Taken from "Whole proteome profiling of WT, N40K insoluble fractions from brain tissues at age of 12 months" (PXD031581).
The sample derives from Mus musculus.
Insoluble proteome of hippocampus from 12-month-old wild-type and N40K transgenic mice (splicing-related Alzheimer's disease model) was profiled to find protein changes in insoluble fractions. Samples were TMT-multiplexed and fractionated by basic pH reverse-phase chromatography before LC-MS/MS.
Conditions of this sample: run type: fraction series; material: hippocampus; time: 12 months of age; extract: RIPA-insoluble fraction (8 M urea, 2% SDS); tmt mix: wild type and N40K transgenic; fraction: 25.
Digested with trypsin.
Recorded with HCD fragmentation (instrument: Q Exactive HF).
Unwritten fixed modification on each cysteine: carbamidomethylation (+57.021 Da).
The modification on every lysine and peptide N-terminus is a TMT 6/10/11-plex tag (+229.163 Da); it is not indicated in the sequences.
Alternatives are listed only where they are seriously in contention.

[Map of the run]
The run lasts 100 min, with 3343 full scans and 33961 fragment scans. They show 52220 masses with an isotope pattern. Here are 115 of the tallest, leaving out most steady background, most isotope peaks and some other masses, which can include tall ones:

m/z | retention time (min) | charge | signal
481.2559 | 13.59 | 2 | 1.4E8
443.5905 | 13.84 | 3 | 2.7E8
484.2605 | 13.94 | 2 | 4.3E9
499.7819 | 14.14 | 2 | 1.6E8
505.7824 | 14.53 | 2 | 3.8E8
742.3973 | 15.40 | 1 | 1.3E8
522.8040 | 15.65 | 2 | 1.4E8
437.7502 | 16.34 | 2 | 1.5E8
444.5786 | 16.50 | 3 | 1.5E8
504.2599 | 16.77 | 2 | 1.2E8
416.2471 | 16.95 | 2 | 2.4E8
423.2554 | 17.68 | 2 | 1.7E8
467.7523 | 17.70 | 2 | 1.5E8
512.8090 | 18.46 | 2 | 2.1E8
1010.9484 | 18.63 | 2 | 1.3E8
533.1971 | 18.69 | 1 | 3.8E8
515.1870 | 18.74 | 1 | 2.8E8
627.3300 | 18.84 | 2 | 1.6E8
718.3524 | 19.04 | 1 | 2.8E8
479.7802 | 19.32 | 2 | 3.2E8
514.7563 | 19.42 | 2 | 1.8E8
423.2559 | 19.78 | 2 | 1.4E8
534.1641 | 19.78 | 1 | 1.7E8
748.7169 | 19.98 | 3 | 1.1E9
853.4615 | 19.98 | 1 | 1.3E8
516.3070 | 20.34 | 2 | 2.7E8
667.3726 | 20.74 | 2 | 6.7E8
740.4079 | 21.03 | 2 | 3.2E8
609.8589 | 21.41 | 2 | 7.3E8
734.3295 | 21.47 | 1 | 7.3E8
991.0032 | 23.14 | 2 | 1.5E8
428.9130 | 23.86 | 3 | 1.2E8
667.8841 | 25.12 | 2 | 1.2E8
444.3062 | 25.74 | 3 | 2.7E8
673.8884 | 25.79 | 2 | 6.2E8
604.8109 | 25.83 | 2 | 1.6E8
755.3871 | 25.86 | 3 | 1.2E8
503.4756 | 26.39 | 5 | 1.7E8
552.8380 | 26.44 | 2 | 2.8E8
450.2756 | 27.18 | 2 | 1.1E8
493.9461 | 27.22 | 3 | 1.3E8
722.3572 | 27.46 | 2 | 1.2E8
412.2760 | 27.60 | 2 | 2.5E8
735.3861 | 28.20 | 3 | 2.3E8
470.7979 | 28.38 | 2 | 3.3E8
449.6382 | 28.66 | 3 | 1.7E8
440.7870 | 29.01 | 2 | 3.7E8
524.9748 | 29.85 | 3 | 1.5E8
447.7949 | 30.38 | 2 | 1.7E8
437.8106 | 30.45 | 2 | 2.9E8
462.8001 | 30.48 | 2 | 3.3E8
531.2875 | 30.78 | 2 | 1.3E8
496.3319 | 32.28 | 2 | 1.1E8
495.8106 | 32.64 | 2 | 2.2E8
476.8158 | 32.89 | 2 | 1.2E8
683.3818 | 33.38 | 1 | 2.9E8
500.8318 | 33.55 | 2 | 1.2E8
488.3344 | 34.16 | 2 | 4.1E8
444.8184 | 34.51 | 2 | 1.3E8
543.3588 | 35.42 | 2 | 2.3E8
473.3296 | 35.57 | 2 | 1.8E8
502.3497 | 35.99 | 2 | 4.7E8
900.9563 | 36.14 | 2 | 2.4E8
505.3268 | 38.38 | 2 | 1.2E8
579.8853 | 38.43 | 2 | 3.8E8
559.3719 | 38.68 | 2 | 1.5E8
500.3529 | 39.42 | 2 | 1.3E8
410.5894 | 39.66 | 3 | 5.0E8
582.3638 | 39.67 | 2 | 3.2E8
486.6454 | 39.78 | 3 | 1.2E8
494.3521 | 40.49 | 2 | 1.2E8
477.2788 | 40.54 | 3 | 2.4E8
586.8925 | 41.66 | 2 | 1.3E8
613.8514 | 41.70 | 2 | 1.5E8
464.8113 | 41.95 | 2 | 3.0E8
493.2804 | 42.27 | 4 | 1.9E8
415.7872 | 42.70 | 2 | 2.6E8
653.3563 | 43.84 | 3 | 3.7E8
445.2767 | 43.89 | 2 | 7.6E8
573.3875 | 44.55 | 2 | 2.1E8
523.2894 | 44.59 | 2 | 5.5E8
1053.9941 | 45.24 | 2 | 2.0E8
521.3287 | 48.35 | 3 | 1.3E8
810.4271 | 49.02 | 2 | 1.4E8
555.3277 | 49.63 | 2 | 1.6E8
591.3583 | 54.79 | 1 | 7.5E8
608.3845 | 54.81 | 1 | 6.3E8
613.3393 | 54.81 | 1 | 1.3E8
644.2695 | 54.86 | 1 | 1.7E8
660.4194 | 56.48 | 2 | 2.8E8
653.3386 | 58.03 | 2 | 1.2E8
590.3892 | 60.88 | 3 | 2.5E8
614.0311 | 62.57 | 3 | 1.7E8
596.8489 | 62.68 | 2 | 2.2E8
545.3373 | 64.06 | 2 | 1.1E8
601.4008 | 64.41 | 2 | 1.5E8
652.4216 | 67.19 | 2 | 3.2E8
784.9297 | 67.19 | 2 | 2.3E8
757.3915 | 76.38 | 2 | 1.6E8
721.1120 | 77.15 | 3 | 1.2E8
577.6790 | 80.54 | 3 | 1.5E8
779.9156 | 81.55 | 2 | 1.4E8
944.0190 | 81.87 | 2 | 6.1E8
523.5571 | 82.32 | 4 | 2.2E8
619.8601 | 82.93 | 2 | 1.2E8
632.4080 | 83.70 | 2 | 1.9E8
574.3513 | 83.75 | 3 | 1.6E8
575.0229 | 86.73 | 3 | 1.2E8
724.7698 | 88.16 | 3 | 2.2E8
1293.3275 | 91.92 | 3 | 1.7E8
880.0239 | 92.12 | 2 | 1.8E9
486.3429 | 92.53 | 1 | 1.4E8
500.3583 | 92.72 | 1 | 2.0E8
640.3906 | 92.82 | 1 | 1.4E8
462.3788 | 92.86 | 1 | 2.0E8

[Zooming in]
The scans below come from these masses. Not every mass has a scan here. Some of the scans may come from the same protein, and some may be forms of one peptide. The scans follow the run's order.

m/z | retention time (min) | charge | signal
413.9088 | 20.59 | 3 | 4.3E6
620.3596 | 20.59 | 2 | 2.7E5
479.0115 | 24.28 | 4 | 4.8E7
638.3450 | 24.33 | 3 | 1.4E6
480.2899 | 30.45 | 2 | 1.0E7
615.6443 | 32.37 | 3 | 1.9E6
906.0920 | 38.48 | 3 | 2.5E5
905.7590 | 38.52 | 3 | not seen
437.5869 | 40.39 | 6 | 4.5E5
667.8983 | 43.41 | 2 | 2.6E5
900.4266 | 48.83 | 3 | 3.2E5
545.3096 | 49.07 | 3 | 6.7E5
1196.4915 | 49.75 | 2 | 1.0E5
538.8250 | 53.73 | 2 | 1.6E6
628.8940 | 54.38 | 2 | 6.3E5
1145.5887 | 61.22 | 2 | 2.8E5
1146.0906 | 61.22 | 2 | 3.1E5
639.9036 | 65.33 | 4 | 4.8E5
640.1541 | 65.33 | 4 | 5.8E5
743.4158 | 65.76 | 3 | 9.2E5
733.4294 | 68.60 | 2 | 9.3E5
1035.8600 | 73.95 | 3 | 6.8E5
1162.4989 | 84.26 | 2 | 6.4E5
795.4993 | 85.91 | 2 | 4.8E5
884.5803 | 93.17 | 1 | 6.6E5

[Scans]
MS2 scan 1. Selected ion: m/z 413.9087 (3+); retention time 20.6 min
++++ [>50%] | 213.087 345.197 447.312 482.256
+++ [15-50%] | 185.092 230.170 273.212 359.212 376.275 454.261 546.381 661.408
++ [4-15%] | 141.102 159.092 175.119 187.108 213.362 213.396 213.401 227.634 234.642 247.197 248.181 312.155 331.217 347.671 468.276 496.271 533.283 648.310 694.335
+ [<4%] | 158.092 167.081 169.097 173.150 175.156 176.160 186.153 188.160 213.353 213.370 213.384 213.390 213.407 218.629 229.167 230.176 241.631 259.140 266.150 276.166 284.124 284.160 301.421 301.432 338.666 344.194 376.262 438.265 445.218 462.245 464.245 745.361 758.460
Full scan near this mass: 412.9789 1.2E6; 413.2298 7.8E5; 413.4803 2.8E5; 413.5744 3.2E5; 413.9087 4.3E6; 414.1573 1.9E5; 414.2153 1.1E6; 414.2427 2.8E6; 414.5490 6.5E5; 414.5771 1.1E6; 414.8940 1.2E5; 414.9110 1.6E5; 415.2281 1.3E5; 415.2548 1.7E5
Assignment: DHPDVAK - 99%
Interpreted peaks:
* 185.092 = internal-PD-CO
* 213.087 = internal-PD
* 230.170 = cleaved tag
* 241.631 = b2²⁺
* 312.155 = internal-PDV
* 338.666 = b4-H2O²⁺
* 345.197 = b1
* 347.671 = b4²⁺
* 376.275 = y1
* 447.312 = y2
* 454.261 = a2
* 464.245 = b2-H2O
* 482.256 = b2
* 546.381 = y3
* 661.408 = y4
* 694.335 = b4
* 758.460 = y5
Probably co-isolated: EHPDAWTR, 3+, precursor 414.22. Ions: y1 175.119, y2 276.166, y3 462.245, b2 496.271, y4 533.283, y5 648.310, y6 745.361

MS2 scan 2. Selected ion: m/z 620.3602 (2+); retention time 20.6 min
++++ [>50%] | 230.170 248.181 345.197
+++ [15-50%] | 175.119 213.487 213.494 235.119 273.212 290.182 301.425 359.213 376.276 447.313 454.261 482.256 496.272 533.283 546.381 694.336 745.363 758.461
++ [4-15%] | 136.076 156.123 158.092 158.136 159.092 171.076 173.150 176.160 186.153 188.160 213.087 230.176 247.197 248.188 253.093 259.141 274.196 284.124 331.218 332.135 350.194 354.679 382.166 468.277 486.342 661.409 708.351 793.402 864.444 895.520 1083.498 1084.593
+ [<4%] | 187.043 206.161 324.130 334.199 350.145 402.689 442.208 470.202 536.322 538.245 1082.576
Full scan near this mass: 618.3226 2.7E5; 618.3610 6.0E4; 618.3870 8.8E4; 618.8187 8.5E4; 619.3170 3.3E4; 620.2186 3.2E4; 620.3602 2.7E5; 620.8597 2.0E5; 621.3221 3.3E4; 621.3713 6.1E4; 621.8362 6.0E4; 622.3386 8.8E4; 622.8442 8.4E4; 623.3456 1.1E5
Same neutral mass as scan 1, at another charge and at about the same time. Recurring here: scan 1's b1, b2, b4, y1, y2, y3, y4 and y5.
Assignment: DHPDVAK - 99%
Interpreted peaks:
* 230.170 = cleaved tag
* 345.197 = b1
* 350.145 = internal-HPD
* 376.276 = y1
* 447.313 = y2
* 454.261 = a2
* 482.256 = b2
* 546.381 = y3
* 661.409 = y4
* 694.336 = b4
* 758.461 = y5
* 793.402 = b5
* 864.444 = b6
* 895.520 = y6

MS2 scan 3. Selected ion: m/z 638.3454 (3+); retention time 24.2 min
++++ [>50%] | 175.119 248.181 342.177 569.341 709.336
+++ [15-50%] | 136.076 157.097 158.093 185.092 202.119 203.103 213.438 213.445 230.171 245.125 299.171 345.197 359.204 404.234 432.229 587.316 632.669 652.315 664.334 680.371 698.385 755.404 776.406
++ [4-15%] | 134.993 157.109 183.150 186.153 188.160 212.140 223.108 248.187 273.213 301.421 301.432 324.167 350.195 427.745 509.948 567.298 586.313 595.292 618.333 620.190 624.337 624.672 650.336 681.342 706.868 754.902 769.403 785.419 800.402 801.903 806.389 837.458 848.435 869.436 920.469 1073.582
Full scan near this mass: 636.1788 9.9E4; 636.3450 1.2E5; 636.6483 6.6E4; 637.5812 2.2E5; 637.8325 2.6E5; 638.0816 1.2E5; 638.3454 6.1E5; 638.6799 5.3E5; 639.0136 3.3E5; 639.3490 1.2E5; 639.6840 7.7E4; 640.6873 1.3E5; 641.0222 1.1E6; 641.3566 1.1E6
Assignment: DSYGGPPRREPLPSR - 99%
Interpreted peaks:
* 136.076 = imm(Y)
* 157.097 = internal-PS-CO
* 157.109 = y1-H2O
* 158.093 = y1-NH3
* 175.119 = y1
* 185.092 = internal-PS
* 230.171 = cleaved tag
* 245.125 = y2-NH3
* 342.177 = y3-NH3
* 345.197 = b1
* 359.204 = y3
* 404.234 = a2
* 427.745 = y7²⁺
* 432.229 = b2
* 567.298 = a3
* 569.341 = y5
* 595.292 = b3
* 632.669 = prec-NH3³⁺
* 652.315 = b4
* 664.334 = b10-NH3²⁺
* 680.371 = y6-H2O
* 681.342 = a5
* 698.385 = y6
* 709.336 = b5
* 769.403 = b12-NH3²⁺
* 776.406 = y14-NH3²⁺
* 806.389 = b6
* 837.458 = y7-NH3

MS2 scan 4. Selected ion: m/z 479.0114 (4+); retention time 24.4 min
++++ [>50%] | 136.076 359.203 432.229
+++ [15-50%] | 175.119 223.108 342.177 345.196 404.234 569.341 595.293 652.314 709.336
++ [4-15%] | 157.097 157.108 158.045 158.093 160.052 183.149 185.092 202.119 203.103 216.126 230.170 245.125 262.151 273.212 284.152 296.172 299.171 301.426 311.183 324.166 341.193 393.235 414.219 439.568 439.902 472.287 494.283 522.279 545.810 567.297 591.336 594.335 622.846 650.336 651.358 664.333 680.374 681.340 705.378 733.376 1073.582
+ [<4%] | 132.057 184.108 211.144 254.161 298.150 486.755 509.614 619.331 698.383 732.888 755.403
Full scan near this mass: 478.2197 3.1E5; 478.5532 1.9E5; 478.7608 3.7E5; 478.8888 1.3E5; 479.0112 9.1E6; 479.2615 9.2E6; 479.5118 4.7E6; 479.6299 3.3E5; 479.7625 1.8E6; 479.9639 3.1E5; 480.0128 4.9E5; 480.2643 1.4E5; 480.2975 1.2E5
The same neutral mass as scan 3, in a different charge state and at about the same time. The peaks in common include scan 3's b2, b3, b4, b5, y1, y3, y5 and y6.
Assignment: DSYGGPPRREPLPSR - 99%
Interpreted peaks:
* 136.076 = imm(Y)
* 157.097 = internal-PS-CO
* 157.108 = y1-H2O
* 158.093 = y1-NH3
* 175.119 = y1
* 183.149 = internal-PL-CO
* 185.092 = internal-PS
* 211.144 = internal-PL
* 230.170 = cleaved tag
* 245.125 = y2-NH3
* 254.161 = internal-PR
* 262.151 = y2
* 341.193 = y3-H2O
* 342.177 = y3-NH3
* 345.196 = b1
* 359.203 = y3
* 404.234 = a2
* 414.219 = b2-H2O
* 432.229 = b2
* 472.287 = y4
* 545.810 = y9-NH3²⁺
* 567.297 = a3
* 569.341 = y5
* 594.335 = y10-NH3²⁺
* 595.293 = b3
* 622.846 = y11-NH3²⁺
* 651.358 = y12-NH3²⁺
* 652.314 = b4
* 664.333 = b10-NH3²⁺
* 680.374 = y6-H2O
* 681.340 = a5
* 698.383 = y6
* 709.336 = b5
* 732.888 = y13-NH3²⁺

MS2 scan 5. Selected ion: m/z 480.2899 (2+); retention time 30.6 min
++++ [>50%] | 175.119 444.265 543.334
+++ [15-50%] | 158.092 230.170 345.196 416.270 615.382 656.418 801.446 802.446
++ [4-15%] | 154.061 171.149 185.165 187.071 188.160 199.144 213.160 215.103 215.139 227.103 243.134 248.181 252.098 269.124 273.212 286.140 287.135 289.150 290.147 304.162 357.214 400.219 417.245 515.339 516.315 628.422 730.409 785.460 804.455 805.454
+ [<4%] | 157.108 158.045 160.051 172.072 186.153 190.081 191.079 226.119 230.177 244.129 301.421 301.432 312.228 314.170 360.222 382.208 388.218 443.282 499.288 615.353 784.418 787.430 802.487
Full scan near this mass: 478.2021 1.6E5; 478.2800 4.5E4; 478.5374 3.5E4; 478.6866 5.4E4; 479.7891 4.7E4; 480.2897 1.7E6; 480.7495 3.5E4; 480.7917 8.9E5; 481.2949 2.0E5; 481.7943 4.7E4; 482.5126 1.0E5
Assignment: unassigned

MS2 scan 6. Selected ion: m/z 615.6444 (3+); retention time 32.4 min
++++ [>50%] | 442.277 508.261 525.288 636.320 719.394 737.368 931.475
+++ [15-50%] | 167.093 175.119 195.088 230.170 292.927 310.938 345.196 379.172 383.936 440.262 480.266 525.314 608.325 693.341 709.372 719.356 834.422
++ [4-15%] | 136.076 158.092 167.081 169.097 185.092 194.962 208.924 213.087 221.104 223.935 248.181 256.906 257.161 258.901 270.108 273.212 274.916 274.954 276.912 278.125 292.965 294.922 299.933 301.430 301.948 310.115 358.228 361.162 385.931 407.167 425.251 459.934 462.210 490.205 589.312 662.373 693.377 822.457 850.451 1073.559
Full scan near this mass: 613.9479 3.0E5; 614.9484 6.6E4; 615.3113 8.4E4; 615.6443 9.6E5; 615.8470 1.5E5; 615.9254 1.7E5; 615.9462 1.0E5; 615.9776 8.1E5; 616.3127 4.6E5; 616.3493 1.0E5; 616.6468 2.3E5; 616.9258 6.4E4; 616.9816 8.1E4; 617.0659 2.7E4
Assignment: DYQTLPDGHM(+15.99)PAVR - 99%
Interpreted peaks:
* 136.076 = imm(Y)
* 158.092 = y1-NH3
* 167.093 = internal-GH-CO
* 169.097 = internal-PA
* 175.119 = y1
* 185.092 = internal-PD-CO
* 195.088 = internal-GH
* 213.087 = internal-PD
* 230.170 = cleaved tag
* 257.161 = y2-NH3
* 270.108 = internal-PDG
* 310.115 = internal-DGH
* 345.196 = b1
* 407.167 = internal-PDGH
* 425.251 = y4-NH3
* 442.277 = y4
* 480.266 = a2
* 508.261 = b2
* 525.314 = y5-CH4SO
* 589.312 = y5
* 608.325 = a3
* 636.320 = b3
* 662.373 = y6-CH4SO
* 709.372 = a4
* 719.356 = b4-H2O
* 719.394 = y7-CH4SO
* 737.368 = b4
* 822.457 = a5
* 834.422 = y8-CH4SO
* 850.451 = b5
* 931.475 = y9-CH4SO

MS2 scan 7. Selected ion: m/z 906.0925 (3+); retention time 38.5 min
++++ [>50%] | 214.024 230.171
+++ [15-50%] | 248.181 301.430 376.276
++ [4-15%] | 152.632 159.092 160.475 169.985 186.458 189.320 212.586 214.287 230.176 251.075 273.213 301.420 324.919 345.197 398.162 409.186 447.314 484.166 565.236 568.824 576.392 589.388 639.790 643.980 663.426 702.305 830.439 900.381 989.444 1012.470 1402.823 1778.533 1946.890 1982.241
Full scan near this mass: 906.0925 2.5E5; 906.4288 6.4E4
Assignment: DDNGSRDPSSDWEM(+15.99)SQSSIK picked at isotope +1 - 70%; else DDNGSRDP(+15.99)SSDWEMSQSSIK picked at isotope +1 - 10%; else DDNGSRDPSSDW(+15.99)EMSQSSIK picked at isotope +1 - 10%
Localization is not certain.
Interpreted peaks for the leading candidate:
* 159.092 = imm(W)
* 230.171 = cleaved tag
* 345.197 = b1
* 376.276 = y1
* 576.392 = y3
* 663.426 = y4
* 989.444 = b7

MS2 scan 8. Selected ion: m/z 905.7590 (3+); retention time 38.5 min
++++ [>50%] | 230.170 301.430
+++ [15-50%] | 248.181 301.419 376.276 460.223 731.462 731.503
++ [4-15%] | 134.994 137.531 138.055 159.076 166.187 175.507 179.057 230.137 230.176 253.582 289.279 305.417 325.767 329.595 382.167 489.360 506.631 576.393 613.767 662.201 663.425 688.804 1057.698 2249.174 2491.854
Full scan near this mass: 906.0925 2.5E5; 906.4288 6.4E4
Assignment: DDNGSRDPSSDWEM(+15.99)SQSSIK - 90%
Interpreted peaks:
* 230.170 = cleaved tag
* 376.276 = y1
* 460.223 = b2
* 489.360 = y2
* 576.393 = y3
* 663.425 = y4

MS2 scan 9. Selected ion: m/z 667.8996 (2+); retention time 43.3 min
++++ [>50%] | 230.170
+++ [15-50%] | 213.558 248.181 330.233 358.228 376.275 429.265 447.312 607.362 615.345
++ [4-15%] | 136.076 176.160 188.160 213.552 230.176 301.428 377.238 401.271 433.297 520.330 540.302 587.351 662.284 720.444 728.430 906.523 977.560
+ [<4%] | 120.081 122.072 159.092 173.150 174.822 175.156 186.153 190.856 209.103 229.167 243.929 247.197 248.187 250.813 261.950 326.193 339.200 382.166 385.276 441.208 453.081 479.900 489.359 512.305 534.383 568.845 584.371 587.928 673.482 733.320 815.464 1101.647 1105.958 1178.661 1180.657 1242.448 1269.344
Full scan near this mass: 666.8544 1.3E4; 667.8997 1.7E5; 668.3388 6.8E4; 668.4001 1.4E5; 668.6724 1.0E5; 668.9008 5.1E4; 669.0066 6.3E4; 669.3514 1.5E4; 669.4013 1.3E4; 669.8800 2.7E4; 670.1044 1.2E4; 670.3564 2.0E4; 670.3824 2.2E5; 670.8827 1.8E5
Assignment: QAWISSGK - 99%
Interpreted peaks:
* 159.092 = imm(W)
* 230.170 = cleaved tag
* 330.233 = a1
* 358.228 = b1
* 376.275 = y1
* 401.271 = a2
* 429.265 = b2
* 433.297 = y2
* 520.330 = y3
* 587.351 = a3
* 607.362 = y4
* 615.345 = b3
* 720.444 = y5
* 728.430 = b4
* 815.464 = b5
* 906.523 = y6
* 977.560 = y7

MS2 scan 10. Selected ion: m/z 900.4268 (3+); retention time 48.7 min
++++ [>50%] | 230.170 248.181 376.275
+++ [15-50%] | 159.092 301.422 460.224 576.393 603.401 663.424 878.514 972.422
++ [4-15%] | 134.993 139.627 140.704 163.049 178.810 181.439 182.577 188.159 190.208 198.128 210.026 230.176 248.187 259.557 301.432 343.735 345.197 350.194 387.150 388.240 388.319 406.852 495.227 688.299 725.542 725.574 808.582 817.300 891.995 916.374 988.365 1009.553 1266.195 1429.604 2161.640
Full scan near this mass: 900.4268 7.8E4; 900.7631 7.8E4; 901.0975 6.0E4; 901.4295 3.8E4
Relative to scan 8, this peptide measures about 16.00 Da lighter. Shared peaks include that scan's b2, y1, y3 and y4.
Assignment: DDNGSRDPSSDWEMSQSSIK - 90%
Interpreted peaks:
* 159.092 = imm(W)
* 230.170 = cleaved tag
* 345.197 = b1
* 376.275 = y1
* 387.150 = internal-DPSS
* 460.224 = b2
* 495.227 = b7²⁺
* 576.393 = y3
* 663.424 = y4
* 688.299 = b11²⁺
* 878.514 = y6
* 972.422 = b7-NH3
* 1009.553 = y7

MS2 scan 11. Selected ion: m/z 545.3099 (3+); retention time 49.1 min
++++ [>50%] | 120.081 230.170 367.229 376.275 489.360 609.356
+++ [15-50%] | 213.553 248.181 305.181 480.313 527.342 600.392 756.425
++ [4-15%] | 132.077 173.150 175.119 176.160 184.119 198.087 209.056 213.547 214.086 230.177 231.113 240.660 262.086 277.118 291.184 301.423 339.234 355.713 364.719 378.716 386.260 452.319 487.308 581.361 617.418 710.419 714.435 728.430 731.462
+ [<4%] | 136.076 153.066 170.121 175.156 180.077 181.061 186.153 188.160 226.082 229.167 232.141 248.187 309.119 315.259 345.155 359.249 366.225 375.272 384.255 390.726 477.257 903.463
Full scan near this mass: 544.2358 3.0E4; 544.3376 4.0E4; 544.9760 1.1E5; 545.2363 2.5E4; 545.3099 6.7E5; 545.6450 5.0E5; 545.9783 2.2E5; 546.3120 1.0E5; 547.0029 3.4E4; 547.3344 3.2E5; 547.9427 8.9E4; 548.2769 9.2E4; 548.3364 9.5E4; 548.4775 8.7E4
Assignment: HLEFM(+15.99)NQLK - 99%
Interpreted peaks:
* 120.081 = imm(F)
* 184.119 = b1²⁺
* 230.170 = cleaved tag
* 240.660 = b2²⁺
* 262.086 = internal-M(+15.99)N
* 277.118 = internal-EF
* 305.181 = b3²⁺
* 339.234 = a1
* 359.249 = y1-NH3
* 367.229 = b1
* 376.275 = y1
* 378.716 = b4²⁺
* 452.319 = a2
* 480.313 = b2
* 489.360 = y2
* 581.361 = a3
* 600.392 = y3-NH3
* 609.356 = b3
* 617.418 = y3
* 714.435 = y4-NH3
* 728.430 = a4
* 731.462 = y4
* 756.425 = b4
* 903.463 = b5

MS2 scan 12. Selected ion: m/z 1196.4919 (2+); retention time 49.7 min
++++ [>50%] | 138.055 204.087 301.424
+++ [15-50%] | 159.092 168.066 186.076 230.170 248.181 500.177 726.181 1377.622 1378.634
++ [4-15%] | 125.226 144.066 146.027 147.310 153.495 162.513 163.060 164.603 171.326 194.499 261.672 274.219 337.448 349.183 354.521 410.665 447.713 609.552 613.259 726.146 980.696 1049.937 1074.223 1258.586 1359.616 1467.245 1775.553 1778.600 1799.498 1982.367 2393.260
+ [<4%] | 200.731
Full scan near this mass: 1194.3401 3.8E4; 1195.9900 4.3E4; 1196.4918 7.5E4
Assignment: none found

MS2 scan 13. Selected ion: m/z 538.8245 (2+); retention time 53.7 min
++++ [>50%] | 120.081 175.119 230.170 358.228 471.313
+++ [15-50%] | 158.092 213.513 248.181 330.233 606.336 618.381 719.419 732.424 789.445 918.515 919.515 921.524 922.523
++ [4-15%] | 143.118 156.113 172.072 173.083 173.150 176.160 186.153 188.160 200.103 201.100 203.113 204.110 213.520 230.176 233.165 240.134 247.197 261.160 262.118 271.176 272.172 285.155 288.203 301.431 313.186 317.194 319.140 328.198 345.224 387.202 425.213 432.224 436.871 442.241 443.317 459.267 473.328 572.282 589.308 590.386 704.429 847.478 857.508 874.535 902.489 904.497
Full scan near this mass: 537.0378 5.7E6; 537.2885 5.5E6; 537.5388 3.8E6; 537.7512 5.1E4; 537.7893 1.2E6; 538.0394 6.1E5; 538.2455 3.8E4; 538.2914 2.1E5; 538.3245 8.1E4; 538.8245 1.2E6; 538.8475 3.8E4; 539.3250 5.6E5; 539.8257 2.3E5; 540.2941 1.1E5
Assignment: QLFNGLR - 99%
Interpreted peaks:
* 120.081 = imm(F)
* 158.092 = y1-NH3
* 172.072 = internal-NG
* 175.119 = y1
* 230.170 = cleaved tag
* 233.165 = internal-LF-CO
* 261.160 = internal-LF
* 262.118 = internal-FN
* 271.176 = y2-NH3
* 285.155 = internal-NGL
* 288.203 = y2
* 319.140 = internal-FNG
* 328.198 = y3-NH3
* 330.233 = a1
* 345.224 = y3
* 358.228 = b1
* 432.224 = internal-LFNG
* 442.241 = y4-NH3
* 443.317 = a2
* 459.267 = y4
* 471.313 = b2
* 589.308 = y5-NH3
* 590.386 = a3
* 606.336 = y5
* 618.381 = b3
* 704.429 = a4
* 719.419 = y6
* 732.424 = b4
* 789.445 = b5

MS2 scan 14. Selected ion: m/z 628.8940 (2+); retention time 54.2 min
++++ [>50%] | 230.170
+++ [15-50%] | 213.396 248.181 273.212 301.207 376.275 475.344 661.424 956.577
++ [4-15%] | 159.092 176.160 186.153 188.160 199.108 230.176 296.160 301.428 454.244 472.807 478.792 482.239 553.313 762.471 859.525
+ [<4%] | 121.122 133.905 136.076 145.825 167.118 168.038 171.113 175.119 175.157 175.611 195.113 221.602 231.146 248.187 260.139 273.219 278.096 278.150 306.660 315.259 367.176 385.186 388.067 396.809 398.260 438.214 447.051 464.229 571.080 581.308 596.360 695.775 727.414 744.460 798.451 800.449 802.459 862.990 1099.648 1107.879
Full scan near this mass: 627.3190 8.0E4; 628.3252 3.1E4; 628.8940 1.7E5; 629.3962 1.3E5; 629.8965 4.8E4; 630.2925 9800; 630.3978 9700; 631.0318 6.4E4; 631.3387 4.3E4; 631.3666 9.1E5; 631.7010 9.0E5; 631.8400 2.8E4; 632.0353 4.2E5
Assignment: APPTWVK - 99%
Interpreted peaks:
* 159.092 = imm(W)
* 167.118 = internal-PP-CO
* 171.113 = internal-PT-CO
* 195.113 = internal-PP
* 199.108 = internal-PT
* 230.170 = cleaved tag
* 273.212 = a1
* 278.150 = internal-PPT-H2O
* 296.160 = internal-PPT
* 301.207 = b1
* 367.176 = internal-PTW-H2O
* 376.275 = y1
* 385.186 = internal-PTW
* 398.260 = b2
* 475.344 = y2
* 478.792 = y6²⁺
* 482.239 = internal-PPTW
* 581.308 = internal-PPTWV
* 596.360 = b4
* 661.424 = y3
* 744.460 = y4-H2O
* 762.471 = y4
* 859.525 = y5
* 956.577 = y6

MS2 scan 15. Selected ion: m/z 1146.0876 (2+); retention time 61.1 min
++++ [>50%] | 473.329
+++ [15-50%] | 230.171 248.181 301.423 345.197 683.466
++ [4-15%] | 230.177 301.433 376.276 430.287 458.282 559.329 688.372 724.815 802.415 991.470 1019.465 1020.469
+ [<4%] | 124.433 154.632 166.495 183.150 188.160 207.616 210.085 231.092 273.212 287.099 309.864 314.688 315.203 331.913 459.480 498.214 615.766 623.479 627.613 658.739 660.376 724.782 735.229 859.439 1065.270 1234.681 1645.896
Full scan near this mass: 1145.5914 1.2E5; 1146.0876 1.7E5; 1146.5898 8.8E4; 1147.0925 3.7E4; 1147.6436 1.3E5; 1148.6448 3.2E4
Assignment: DITENGCVSSAEDPLPK picked at isotope +1 - 99%
Interpreted peaks:
* 230.171 = cleaved tag
* 345.197 = b1
* 376.276 = y1
* 430.287 = a2
* 458.282 = b2
* 473.329 = y2
* 559.329 = b3
* 660.376 = a4
* 683.466 = y4
* 688.372 = b4
* 802.415 = b5
* 859.439 = b6
* 991.470 = a7
* 1019.465 = b7
* 1020.469 = b7+i

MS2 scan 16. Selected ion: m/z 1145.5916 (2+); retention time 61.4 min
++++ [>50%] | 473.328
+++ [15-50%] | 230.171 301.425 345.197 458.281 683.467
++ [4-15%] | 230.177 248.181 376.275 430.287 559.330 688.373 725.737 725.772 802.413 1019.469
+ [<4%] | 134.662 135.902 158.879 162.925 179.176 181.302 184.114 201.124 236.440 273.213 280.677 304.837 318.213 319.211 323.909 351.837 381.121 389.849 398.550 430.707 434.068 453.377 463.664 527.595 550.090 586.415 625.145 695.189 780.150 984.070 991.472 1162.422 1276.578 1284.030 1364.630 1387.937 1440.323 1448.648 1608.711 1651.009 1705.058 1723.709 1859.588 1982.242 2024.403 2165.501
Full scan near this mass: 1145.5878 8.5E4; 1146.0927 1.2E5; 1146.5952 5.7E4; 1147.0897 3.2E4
Assignment: DITENGCVSSAEDPLPK - 99%
Interpreted peaks:
* 230.171 = cleaved tag
* 345.197 = b1
* 376.275 = y1
* 430.287 = a2
* 458.281 = b2
* 473.328 = y2
* 559.330 = b3
* 586.415 = y3
* 683.467 = y4
* 688.373 = b4
* 802.413 = b5
* 991.472 = a7
* 1019.469 = b7

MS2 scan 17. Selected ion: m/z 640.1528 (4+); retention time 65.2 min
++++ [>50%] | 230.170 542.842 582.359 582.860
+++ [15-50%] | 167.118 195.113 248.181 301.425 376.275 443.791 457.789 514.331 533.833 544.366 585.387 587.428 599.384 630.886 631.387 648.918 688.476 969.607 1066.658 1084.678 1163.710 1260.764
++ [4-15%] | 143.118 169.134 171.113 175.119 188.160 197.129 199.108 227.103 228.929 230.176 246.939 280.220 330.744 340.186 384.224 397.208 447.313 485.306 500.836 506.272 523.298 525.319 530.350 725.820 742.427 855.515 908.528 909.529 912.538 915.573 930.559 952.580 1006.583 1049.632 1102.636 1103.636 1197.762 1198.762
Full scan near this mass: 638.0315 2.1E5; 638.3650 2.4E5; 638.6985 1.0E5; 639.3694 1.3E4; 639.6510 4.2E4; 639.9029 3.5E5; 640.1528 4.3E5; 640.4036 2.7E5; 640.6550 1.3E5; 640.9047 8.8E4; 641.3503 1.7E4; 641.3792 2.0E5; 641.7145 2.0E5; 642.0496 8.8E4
Assignment: KTPELGIVPPPPTARPAK picked at isotope +1 - 99%
Interpreted peaks:
* 143.118 = internal-LG-CO
* 167.118 = internal-PP-CO
* 169.134 = internal-VP-CO
* 171.113 = internal-LG
* 195.113 = internal-PP
* 197.129 = internal-VP
* 199.108 = internal-TP
* 227.103 = internal-PE
* 230.170 = cleaved tag
* 340.186 = internal-PEL
* 376.275 = y1
* 397.208 = internal-PELG
* 447.313 = y2
* 457.789 = b4²⁺
* 485.306 = y7²⁺
* 514.331 = b5²⁺
* 523.298 = internal-PPTAR
* 525.319 = y8-NH3²⁺
* 533.833 = y8²⁺
* 542.842 = b6²⁺
* 544.366 = y3
* 582.359 = y9²⁺
* 582.860 = y9²⁺+i
* 587.428 = b1
* 599.384 = b7²⁺
* 630.886 = y10²⁺
* 631.387 = y10²⁺+i
* 648.918 = b8²⁺
* 688.476 = b2
* 952.580 = y7-NH3
* 969.607 = y7
* 1049.632 = y8-NH3
* 1066.658 = y8
* 1084.678 = b6
* 1163.710 = y9
* 1197.762 = b7
* 1198.762 = b7+i
* 1260.764 = y10

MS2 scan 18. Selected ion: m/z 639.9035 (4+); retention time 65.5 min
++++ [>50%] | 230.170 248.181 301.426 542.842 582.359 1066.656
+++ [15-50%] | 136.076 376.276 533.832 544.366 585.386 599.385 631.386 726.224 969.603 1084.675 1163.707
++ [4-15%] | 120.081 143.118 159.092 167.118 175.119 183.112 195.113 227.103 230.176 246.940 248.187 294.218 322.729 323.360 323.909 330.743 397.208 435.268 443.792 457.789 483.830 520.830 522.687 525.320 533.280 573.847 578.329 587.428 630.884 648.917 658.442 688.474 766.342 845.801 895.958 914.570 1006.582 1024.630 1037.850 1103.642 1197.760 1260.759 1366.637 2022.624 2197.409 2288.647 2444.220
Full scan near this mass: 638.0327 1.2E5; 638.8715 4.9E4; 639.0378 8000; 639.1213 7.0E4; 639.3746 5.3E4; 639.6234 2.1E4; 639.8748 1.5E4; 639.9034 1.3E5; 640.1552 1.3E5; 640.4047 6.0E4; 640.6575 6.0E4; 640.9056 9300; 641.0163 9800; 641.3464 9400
Assignment: KTPELGIVPPPPTARPAK - 99%
Interpreted peaks:
* 167.118 = internal-PP-CO
* 195.113 = internal-PP
* 227.103 = internal-PE
* 230.170 = cleaved tag
* 294.218 = b1²⁺
* 376.276 = y1
* 397.208 = internal-PELG
* 457.789 = b4²⁺
* 525.320 = y8-NH3²⁺
* 533.832 = y8²⁺
* 542.842 = b6²⁺
* 544.366 = y3
* 573.847 = y9-NH3²⁺
* 582.359 = y9²⁺
* 587.428 = b1
* 599.385 = b7²⁺
* 630.884 = y10²⁺
* 648.917 = b8²⁺
* 688.474 = b2
* 914.570 = b4
* 969.603 = y7
* 1066.656 = y8
* 1084.675 = b6
* 1163.707 = y9
* 1197.760 = b7
* 1260.759 = y10

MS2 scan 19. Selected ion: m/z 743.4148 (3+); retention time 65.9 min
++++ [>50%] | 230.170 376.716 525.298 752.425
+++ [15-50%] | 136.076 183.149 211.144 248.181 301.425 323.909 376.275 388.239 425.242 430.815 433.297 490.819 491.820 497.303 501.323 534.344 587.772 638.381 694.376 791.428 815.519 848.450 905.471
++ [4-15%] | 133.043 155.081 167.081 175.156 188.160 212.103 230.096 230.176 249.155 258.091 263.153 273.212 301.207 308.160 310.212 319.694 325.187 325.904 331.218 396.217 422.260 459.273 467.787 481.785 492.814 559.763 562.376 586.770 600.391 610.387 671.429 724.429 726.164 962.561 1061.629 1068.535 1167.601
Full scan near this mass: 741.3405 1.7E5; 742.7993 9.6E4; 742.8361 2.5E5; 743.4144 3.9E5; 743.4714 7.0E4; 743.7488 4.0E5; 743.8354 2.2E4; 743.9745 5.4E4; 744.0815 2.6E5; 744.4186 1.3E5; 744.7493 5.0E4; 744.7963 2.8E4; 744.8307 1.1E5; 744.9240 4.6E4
Assignment: TGHINPLVVYGGPCTGK - 99%
Interpreted peaks:
* 133.043 = imm(C(cam))
* 136.076 = imm(Y)
* 155.081 = internal-GP
* 183.149 = internal-PL-CO
* 211.144 = internal-PL
* 212.103 = internal-NP
* 230.096 = internal-PC-CO
* 230.170 = cleaved tag
* 258.091 = internal-PC
* 263.153 = b3²⁺
* 310.212 = internal-PLV
* 319.694 = b4²⁺
* 325.187 = internal-INP
* 331.218 = b1
* 376.275 = y1
* 376.716 = b5²⁺
* 388.239 = b2
* 396.217 = y5²⁺
* 425.242 = b6²⁺
* 433.297 = y2
* 481.785 = b7²⁺
* 497.303 = a3
* 525.298 = b3
* 534.344 = y3
* 610.387 = a4
* 638.381 = b4
* 694.376 = y4
* 724.429 = a5
* 752.425 = b5
* 791.428 = y5
* 848.450 = y6
* 905.471 = y7
* 962.561 = b7
* 1061.629 = b8
* 1068.535 = y8
* 1167.601 = y9

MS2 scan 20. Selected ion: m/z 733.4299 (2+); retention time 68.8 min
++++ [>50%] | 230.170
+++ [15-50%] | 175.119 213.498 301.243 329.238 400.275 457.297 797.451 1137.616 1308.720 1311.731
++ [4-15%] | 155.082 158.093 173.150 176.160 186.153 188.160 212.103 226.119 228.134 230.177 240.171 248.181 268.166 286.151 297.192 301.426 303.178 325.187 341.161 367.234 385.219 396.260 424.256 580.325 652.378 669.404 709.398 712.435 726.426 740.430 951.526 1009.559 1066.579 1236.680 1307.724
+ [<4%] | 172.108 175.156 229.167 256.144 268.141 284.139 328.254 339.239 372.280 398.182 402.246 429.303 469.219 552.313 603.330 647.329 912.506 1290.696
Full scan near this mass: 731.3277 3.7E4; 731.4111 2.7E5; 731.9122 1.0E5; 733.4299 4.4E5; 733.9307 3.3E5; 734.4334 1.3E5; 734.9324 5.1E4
Assignment: VAGPWGPGLVQR - 99%
Interpreted peaks:
* 155.082 = internal-GP
* 158.093 = y1-NH3
* 175.119 = y1
* 212.103 = internal-GPG
* 226.119 = internal-AGP
* 228.134 = internal-VQ
* 230.170 = cleaved tag
* 256.144 = internal-PW-CO
* 268.166 = internal-PGL
* 284.139 = internal-PW
* 286.151 = y2-NH3
* 301.243 = a1
* 303.178 = y2
* 325.187 = internal-GPGL
* 329.238 = b1
* 341.161 = internal-GPW
* 367.234 = internal-PGLV
* 372.280 = a2
* 385.219 = y3-NH3
* 398.182 = internal-GPWG
* 400.275 = b2
* 402.246 = y3
* 429.303 = a3
* 457.297 = b3
* 652.378 = y6-NH3
* 669.404 = y6
* 709.398 = y7-NH3
* 712.435 = a5
* 726.426 = y7
* 740.430 = b5
* 797.451 = b6
* 912.506 = y8
* 951.526 = b8
* 1009.559 = y9
* 1066.579 = y10
* 1137.616 = y11

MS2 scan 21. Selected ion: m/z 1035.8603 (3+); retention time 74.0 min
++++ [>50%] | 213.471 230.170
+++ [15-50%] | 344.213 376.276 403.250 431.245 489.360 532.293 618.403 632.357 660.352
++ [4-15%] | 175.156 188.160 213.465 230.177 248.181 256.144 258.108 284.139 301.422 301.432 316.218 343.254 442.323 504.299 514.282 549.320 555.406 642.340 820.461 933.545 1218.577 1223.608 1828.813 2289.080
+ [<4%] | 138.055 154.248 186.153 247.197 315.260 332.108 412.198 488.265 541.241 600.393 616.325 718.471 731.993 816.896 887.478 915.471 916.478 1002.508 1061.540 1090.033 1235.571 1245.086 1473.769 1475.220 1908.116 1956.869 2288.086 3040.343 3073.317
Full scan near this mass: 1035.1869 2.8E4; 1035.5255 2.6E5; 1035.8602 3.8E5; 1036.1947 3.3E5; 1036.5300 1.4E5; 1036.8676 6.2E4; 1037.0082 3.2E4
Assignment: NSTQPSASSEQERPWQEISDEIK picked at isotope +1 - 90%; else NSTQPSASSEQ(+0.98)ERPWQEISDEIK - 10%
Either deamidation, or the instrument picked a heavier isotope.
Interpreted peaks for the leading candidate:
* 230.170 = cleaved tag
* 256.144 = internal-PW-CO
* 258.108 = internal-EQ
* 284.139 = internal-PW
* 316.218 = a1
* 332.108 = internal-SDE
* 344.213 = b1
* 376.276 = y1
* 403.250 = a2
* 412.198 = internal-PWQ
* 431.245 = b2
* 489.360 = y2
* 504.299 = a3
* 514.282 = b3-H2O
* 532.293 = b3
* 541.241 = internal-PWQE
* 600.393 = y3-H2O
* 618.403 = y3
* 632.357 = a4
* 642.340 = b4-H2O
* 660.352 = b4
* 820.461 = y5
* 887.478 = a7
* 915.471 = b7
* 916.478 = b7+i
* 933.545 = y6
* 1002.508 = b8
* 1218.577 = b10
* 1235.571 = b20-NH3²⁺
* 1473.769 = y10

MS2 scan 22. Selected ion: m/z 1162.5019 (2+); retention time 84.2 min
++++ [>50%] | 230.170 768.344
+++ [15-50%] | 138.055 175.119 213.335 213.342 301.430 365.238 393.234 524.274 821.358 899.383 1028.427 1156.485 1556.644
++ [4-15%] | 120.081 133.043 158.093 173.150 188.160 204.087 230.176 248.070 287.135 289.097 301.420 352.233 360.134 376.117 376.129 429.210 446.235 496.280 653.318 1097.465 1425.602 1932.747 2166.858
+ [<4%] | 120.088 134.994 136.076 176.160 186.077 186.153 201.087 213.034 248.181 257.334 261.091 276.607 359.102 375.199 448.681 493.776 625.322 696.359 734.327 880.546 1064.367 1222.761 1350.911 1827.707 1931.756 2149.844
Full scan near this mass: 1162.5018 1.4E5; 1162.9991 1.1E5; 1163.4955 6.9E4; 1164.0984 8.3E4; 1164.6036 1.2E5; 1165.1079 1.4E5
Assignment: YMEDMEQAFESCQAAER - 99%
Interpreted peaks:
* 120.081 = imm(F)
* 133.043 = imm(C(cam))
* 136.076 = imm(Y)
* 158.093 = y1-NH3
* 175.119 = y1
* 201.087 = internal-AE
* 230.170 = cleaved tag
* 248.070 = internal-SC
* 261.091 = internal-ME
* 287.135 = y2-NH3
* 289.097 = internal-CQ
* 360.134 = internal-CQA
* 365.238 = a1
* 375.199 = y3
* 376.117 = internal-MED
* 376.129 = internal-SCQ
* 393.234 = b1
* 429.210 = y4-NH3
* 446.235 = y4
* 496.280 = a2
* 524.274 = b2
* 625.322 = a3
* 653.318 = b3
* 734.327 = y6
* 768.344 = b4
* 821.358 = y7
* 899.383 = b5
* 1028.427 = b6
* 1097.465 = y9
* 1156.485 = b7
* 1425.602 = y12
* 1556.644 = y13
* 1931.756 = y16
* 1932.747 = y16+i

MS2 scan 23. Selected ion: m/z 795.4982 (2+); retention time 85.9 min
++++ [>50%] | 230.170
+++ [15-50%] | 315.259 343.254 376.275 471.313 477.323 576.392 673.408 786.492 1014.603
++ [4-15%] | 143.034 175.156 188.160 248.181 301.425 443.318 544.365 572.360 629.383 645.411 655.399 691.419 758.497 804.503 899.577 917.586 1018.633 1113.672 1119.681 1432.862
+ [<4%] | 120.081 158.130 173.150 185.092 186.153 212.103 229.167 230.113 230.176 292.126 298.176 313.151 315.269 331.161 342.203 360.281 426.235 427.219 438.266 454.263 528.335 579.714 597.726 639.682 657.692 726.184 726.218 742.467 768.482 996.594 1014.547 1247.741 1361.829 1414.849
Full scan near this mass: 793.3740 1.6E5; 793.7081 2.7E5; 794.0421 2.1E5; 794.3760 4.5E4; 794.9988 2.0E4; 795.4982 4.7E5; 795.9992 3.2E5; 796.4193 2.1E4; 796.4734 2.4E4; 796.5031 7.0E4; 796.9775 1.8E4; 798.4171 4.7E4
Assignment: LQTLSEILSK - 95%
Interpreted peaks:
* 212.103 = internal-QT-H2O
* 230.113 = internal-QT
* 230.170 = cleaved tag
* 315.259 = a1
* 343.254 = b1
* 376.275 = y1
* 443.318 = a2
* 471.313 = b2
* 544.365 = a3
* 572.360 = b3
* 576.392 = y3
* 786.492 = prec-H2O²⁺
* 996.594 = b7-H2O
* 1014.603 = b7
* 1018.633 = y7
* 1119.681 = y8
* 1247.741 = y9

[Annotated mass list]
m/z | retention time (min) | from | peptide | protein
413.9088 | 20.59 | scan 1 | DHPDVAK | Klc1 (or a close relative)
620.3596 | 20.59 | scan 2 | DHPDVAK | Klc1 (or a close relative)
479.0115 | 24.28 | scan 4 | DSYGGPPRREPLPSR | Rbmxl1
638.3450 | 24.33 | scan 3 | DSYGGPPRREPLPSR | Rbmxl1
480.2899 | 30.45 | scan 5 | no label | -
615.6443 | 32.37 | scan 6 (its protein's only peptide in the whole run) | DYQTLPDGHM(+15.99)PAVR | Ablim1 (rests on one peptide)
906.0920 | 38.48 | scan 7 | DDNGSRDPSSDWEM(+15.99)SQSSIK picked at isotope +1 (site uncertain) | Cdc16
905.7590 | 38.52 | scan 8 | DDNGSRDPSSDWEM(+15.99)SQSSIK | Cdc16
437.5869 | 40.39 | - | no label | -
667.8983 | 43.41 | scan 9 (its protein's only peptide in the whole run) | QAWISSGK | Cutc (rests on one peptide)
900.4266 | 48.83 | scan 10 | DDNGSRDPSSDWEMSQSSIK | Cdc16
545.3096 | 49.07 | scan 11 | HLEFM(+15.99)NQLK | Klc1
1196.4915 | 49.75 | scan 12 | no label | -
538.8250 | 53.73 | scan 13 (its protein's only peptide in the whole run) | QLFNGLR | Scai (rests on one peptide)
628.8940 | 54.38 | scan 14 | APPTWVK | Abhd4
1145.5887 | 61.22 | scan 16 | DITENGCVSSAEDPLPK | Dennd1a
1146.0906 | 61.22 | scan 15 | DITENGCVSSAEDPLPK picked at isotope +1 | Dennd1a
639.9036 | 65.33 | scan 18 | KTPELGIVPPPPTARPAK | Dennd1a
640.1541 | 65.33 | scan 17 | KTPELGIVPPPPTARPAK picked at isotope +1 | Dennd1a
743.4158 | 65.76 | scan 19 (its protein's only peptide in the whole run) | TGHINPLVVYGGPCTGK | Nwd2 (rests on one peptide)
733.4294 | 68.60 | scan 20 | VAGPWGPGLVQR | Abhd4
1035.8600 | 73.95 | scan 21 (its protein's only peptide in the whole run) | NSTQPSASSEQERPWQEISDEIK picked at isotope +1 | Nwd2 (rests on one peptide)
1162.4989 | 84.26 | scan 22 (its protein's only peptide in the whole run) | YMEDMEQAFESCQAAER | Pacsin3 (rests on one peptide)
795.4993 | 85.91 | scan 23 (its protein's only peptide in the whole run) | LQTLSEILSK | Ikbke (rests on one peptide)
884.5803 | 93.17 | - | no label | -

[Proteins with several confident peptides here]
- Scans 1, 2 and 11: 2 peptides of Kinesin light chain 1 (Klc1, O88447). These scans cover residues 147-155 and 332-338 of its 541 residues. 1 of the peptides could also come from a close relative.
- Scans 14 and 20: 2 peptides of (Lyso)-N-acylphosphatidylethanolamine lipase (Abhd4, Q8VD66). These scans cover residues 186-192 and 209-220 of its 342 residues.
- Scans 15, 16, 17 and 18: 2 peptides of DENN domain-containing protein 1A (Dennd1a, Q8K382). These scans cover residues 453-469 and 706-723 of its 1016 residues.
- Scans 19 and 21: 2 peptides of NACHT and WD repeat domain-containing protein 2 (Nwd2, Q6P5U7). These scans cover residues 186-208 and 406-422 of its 1742 residues.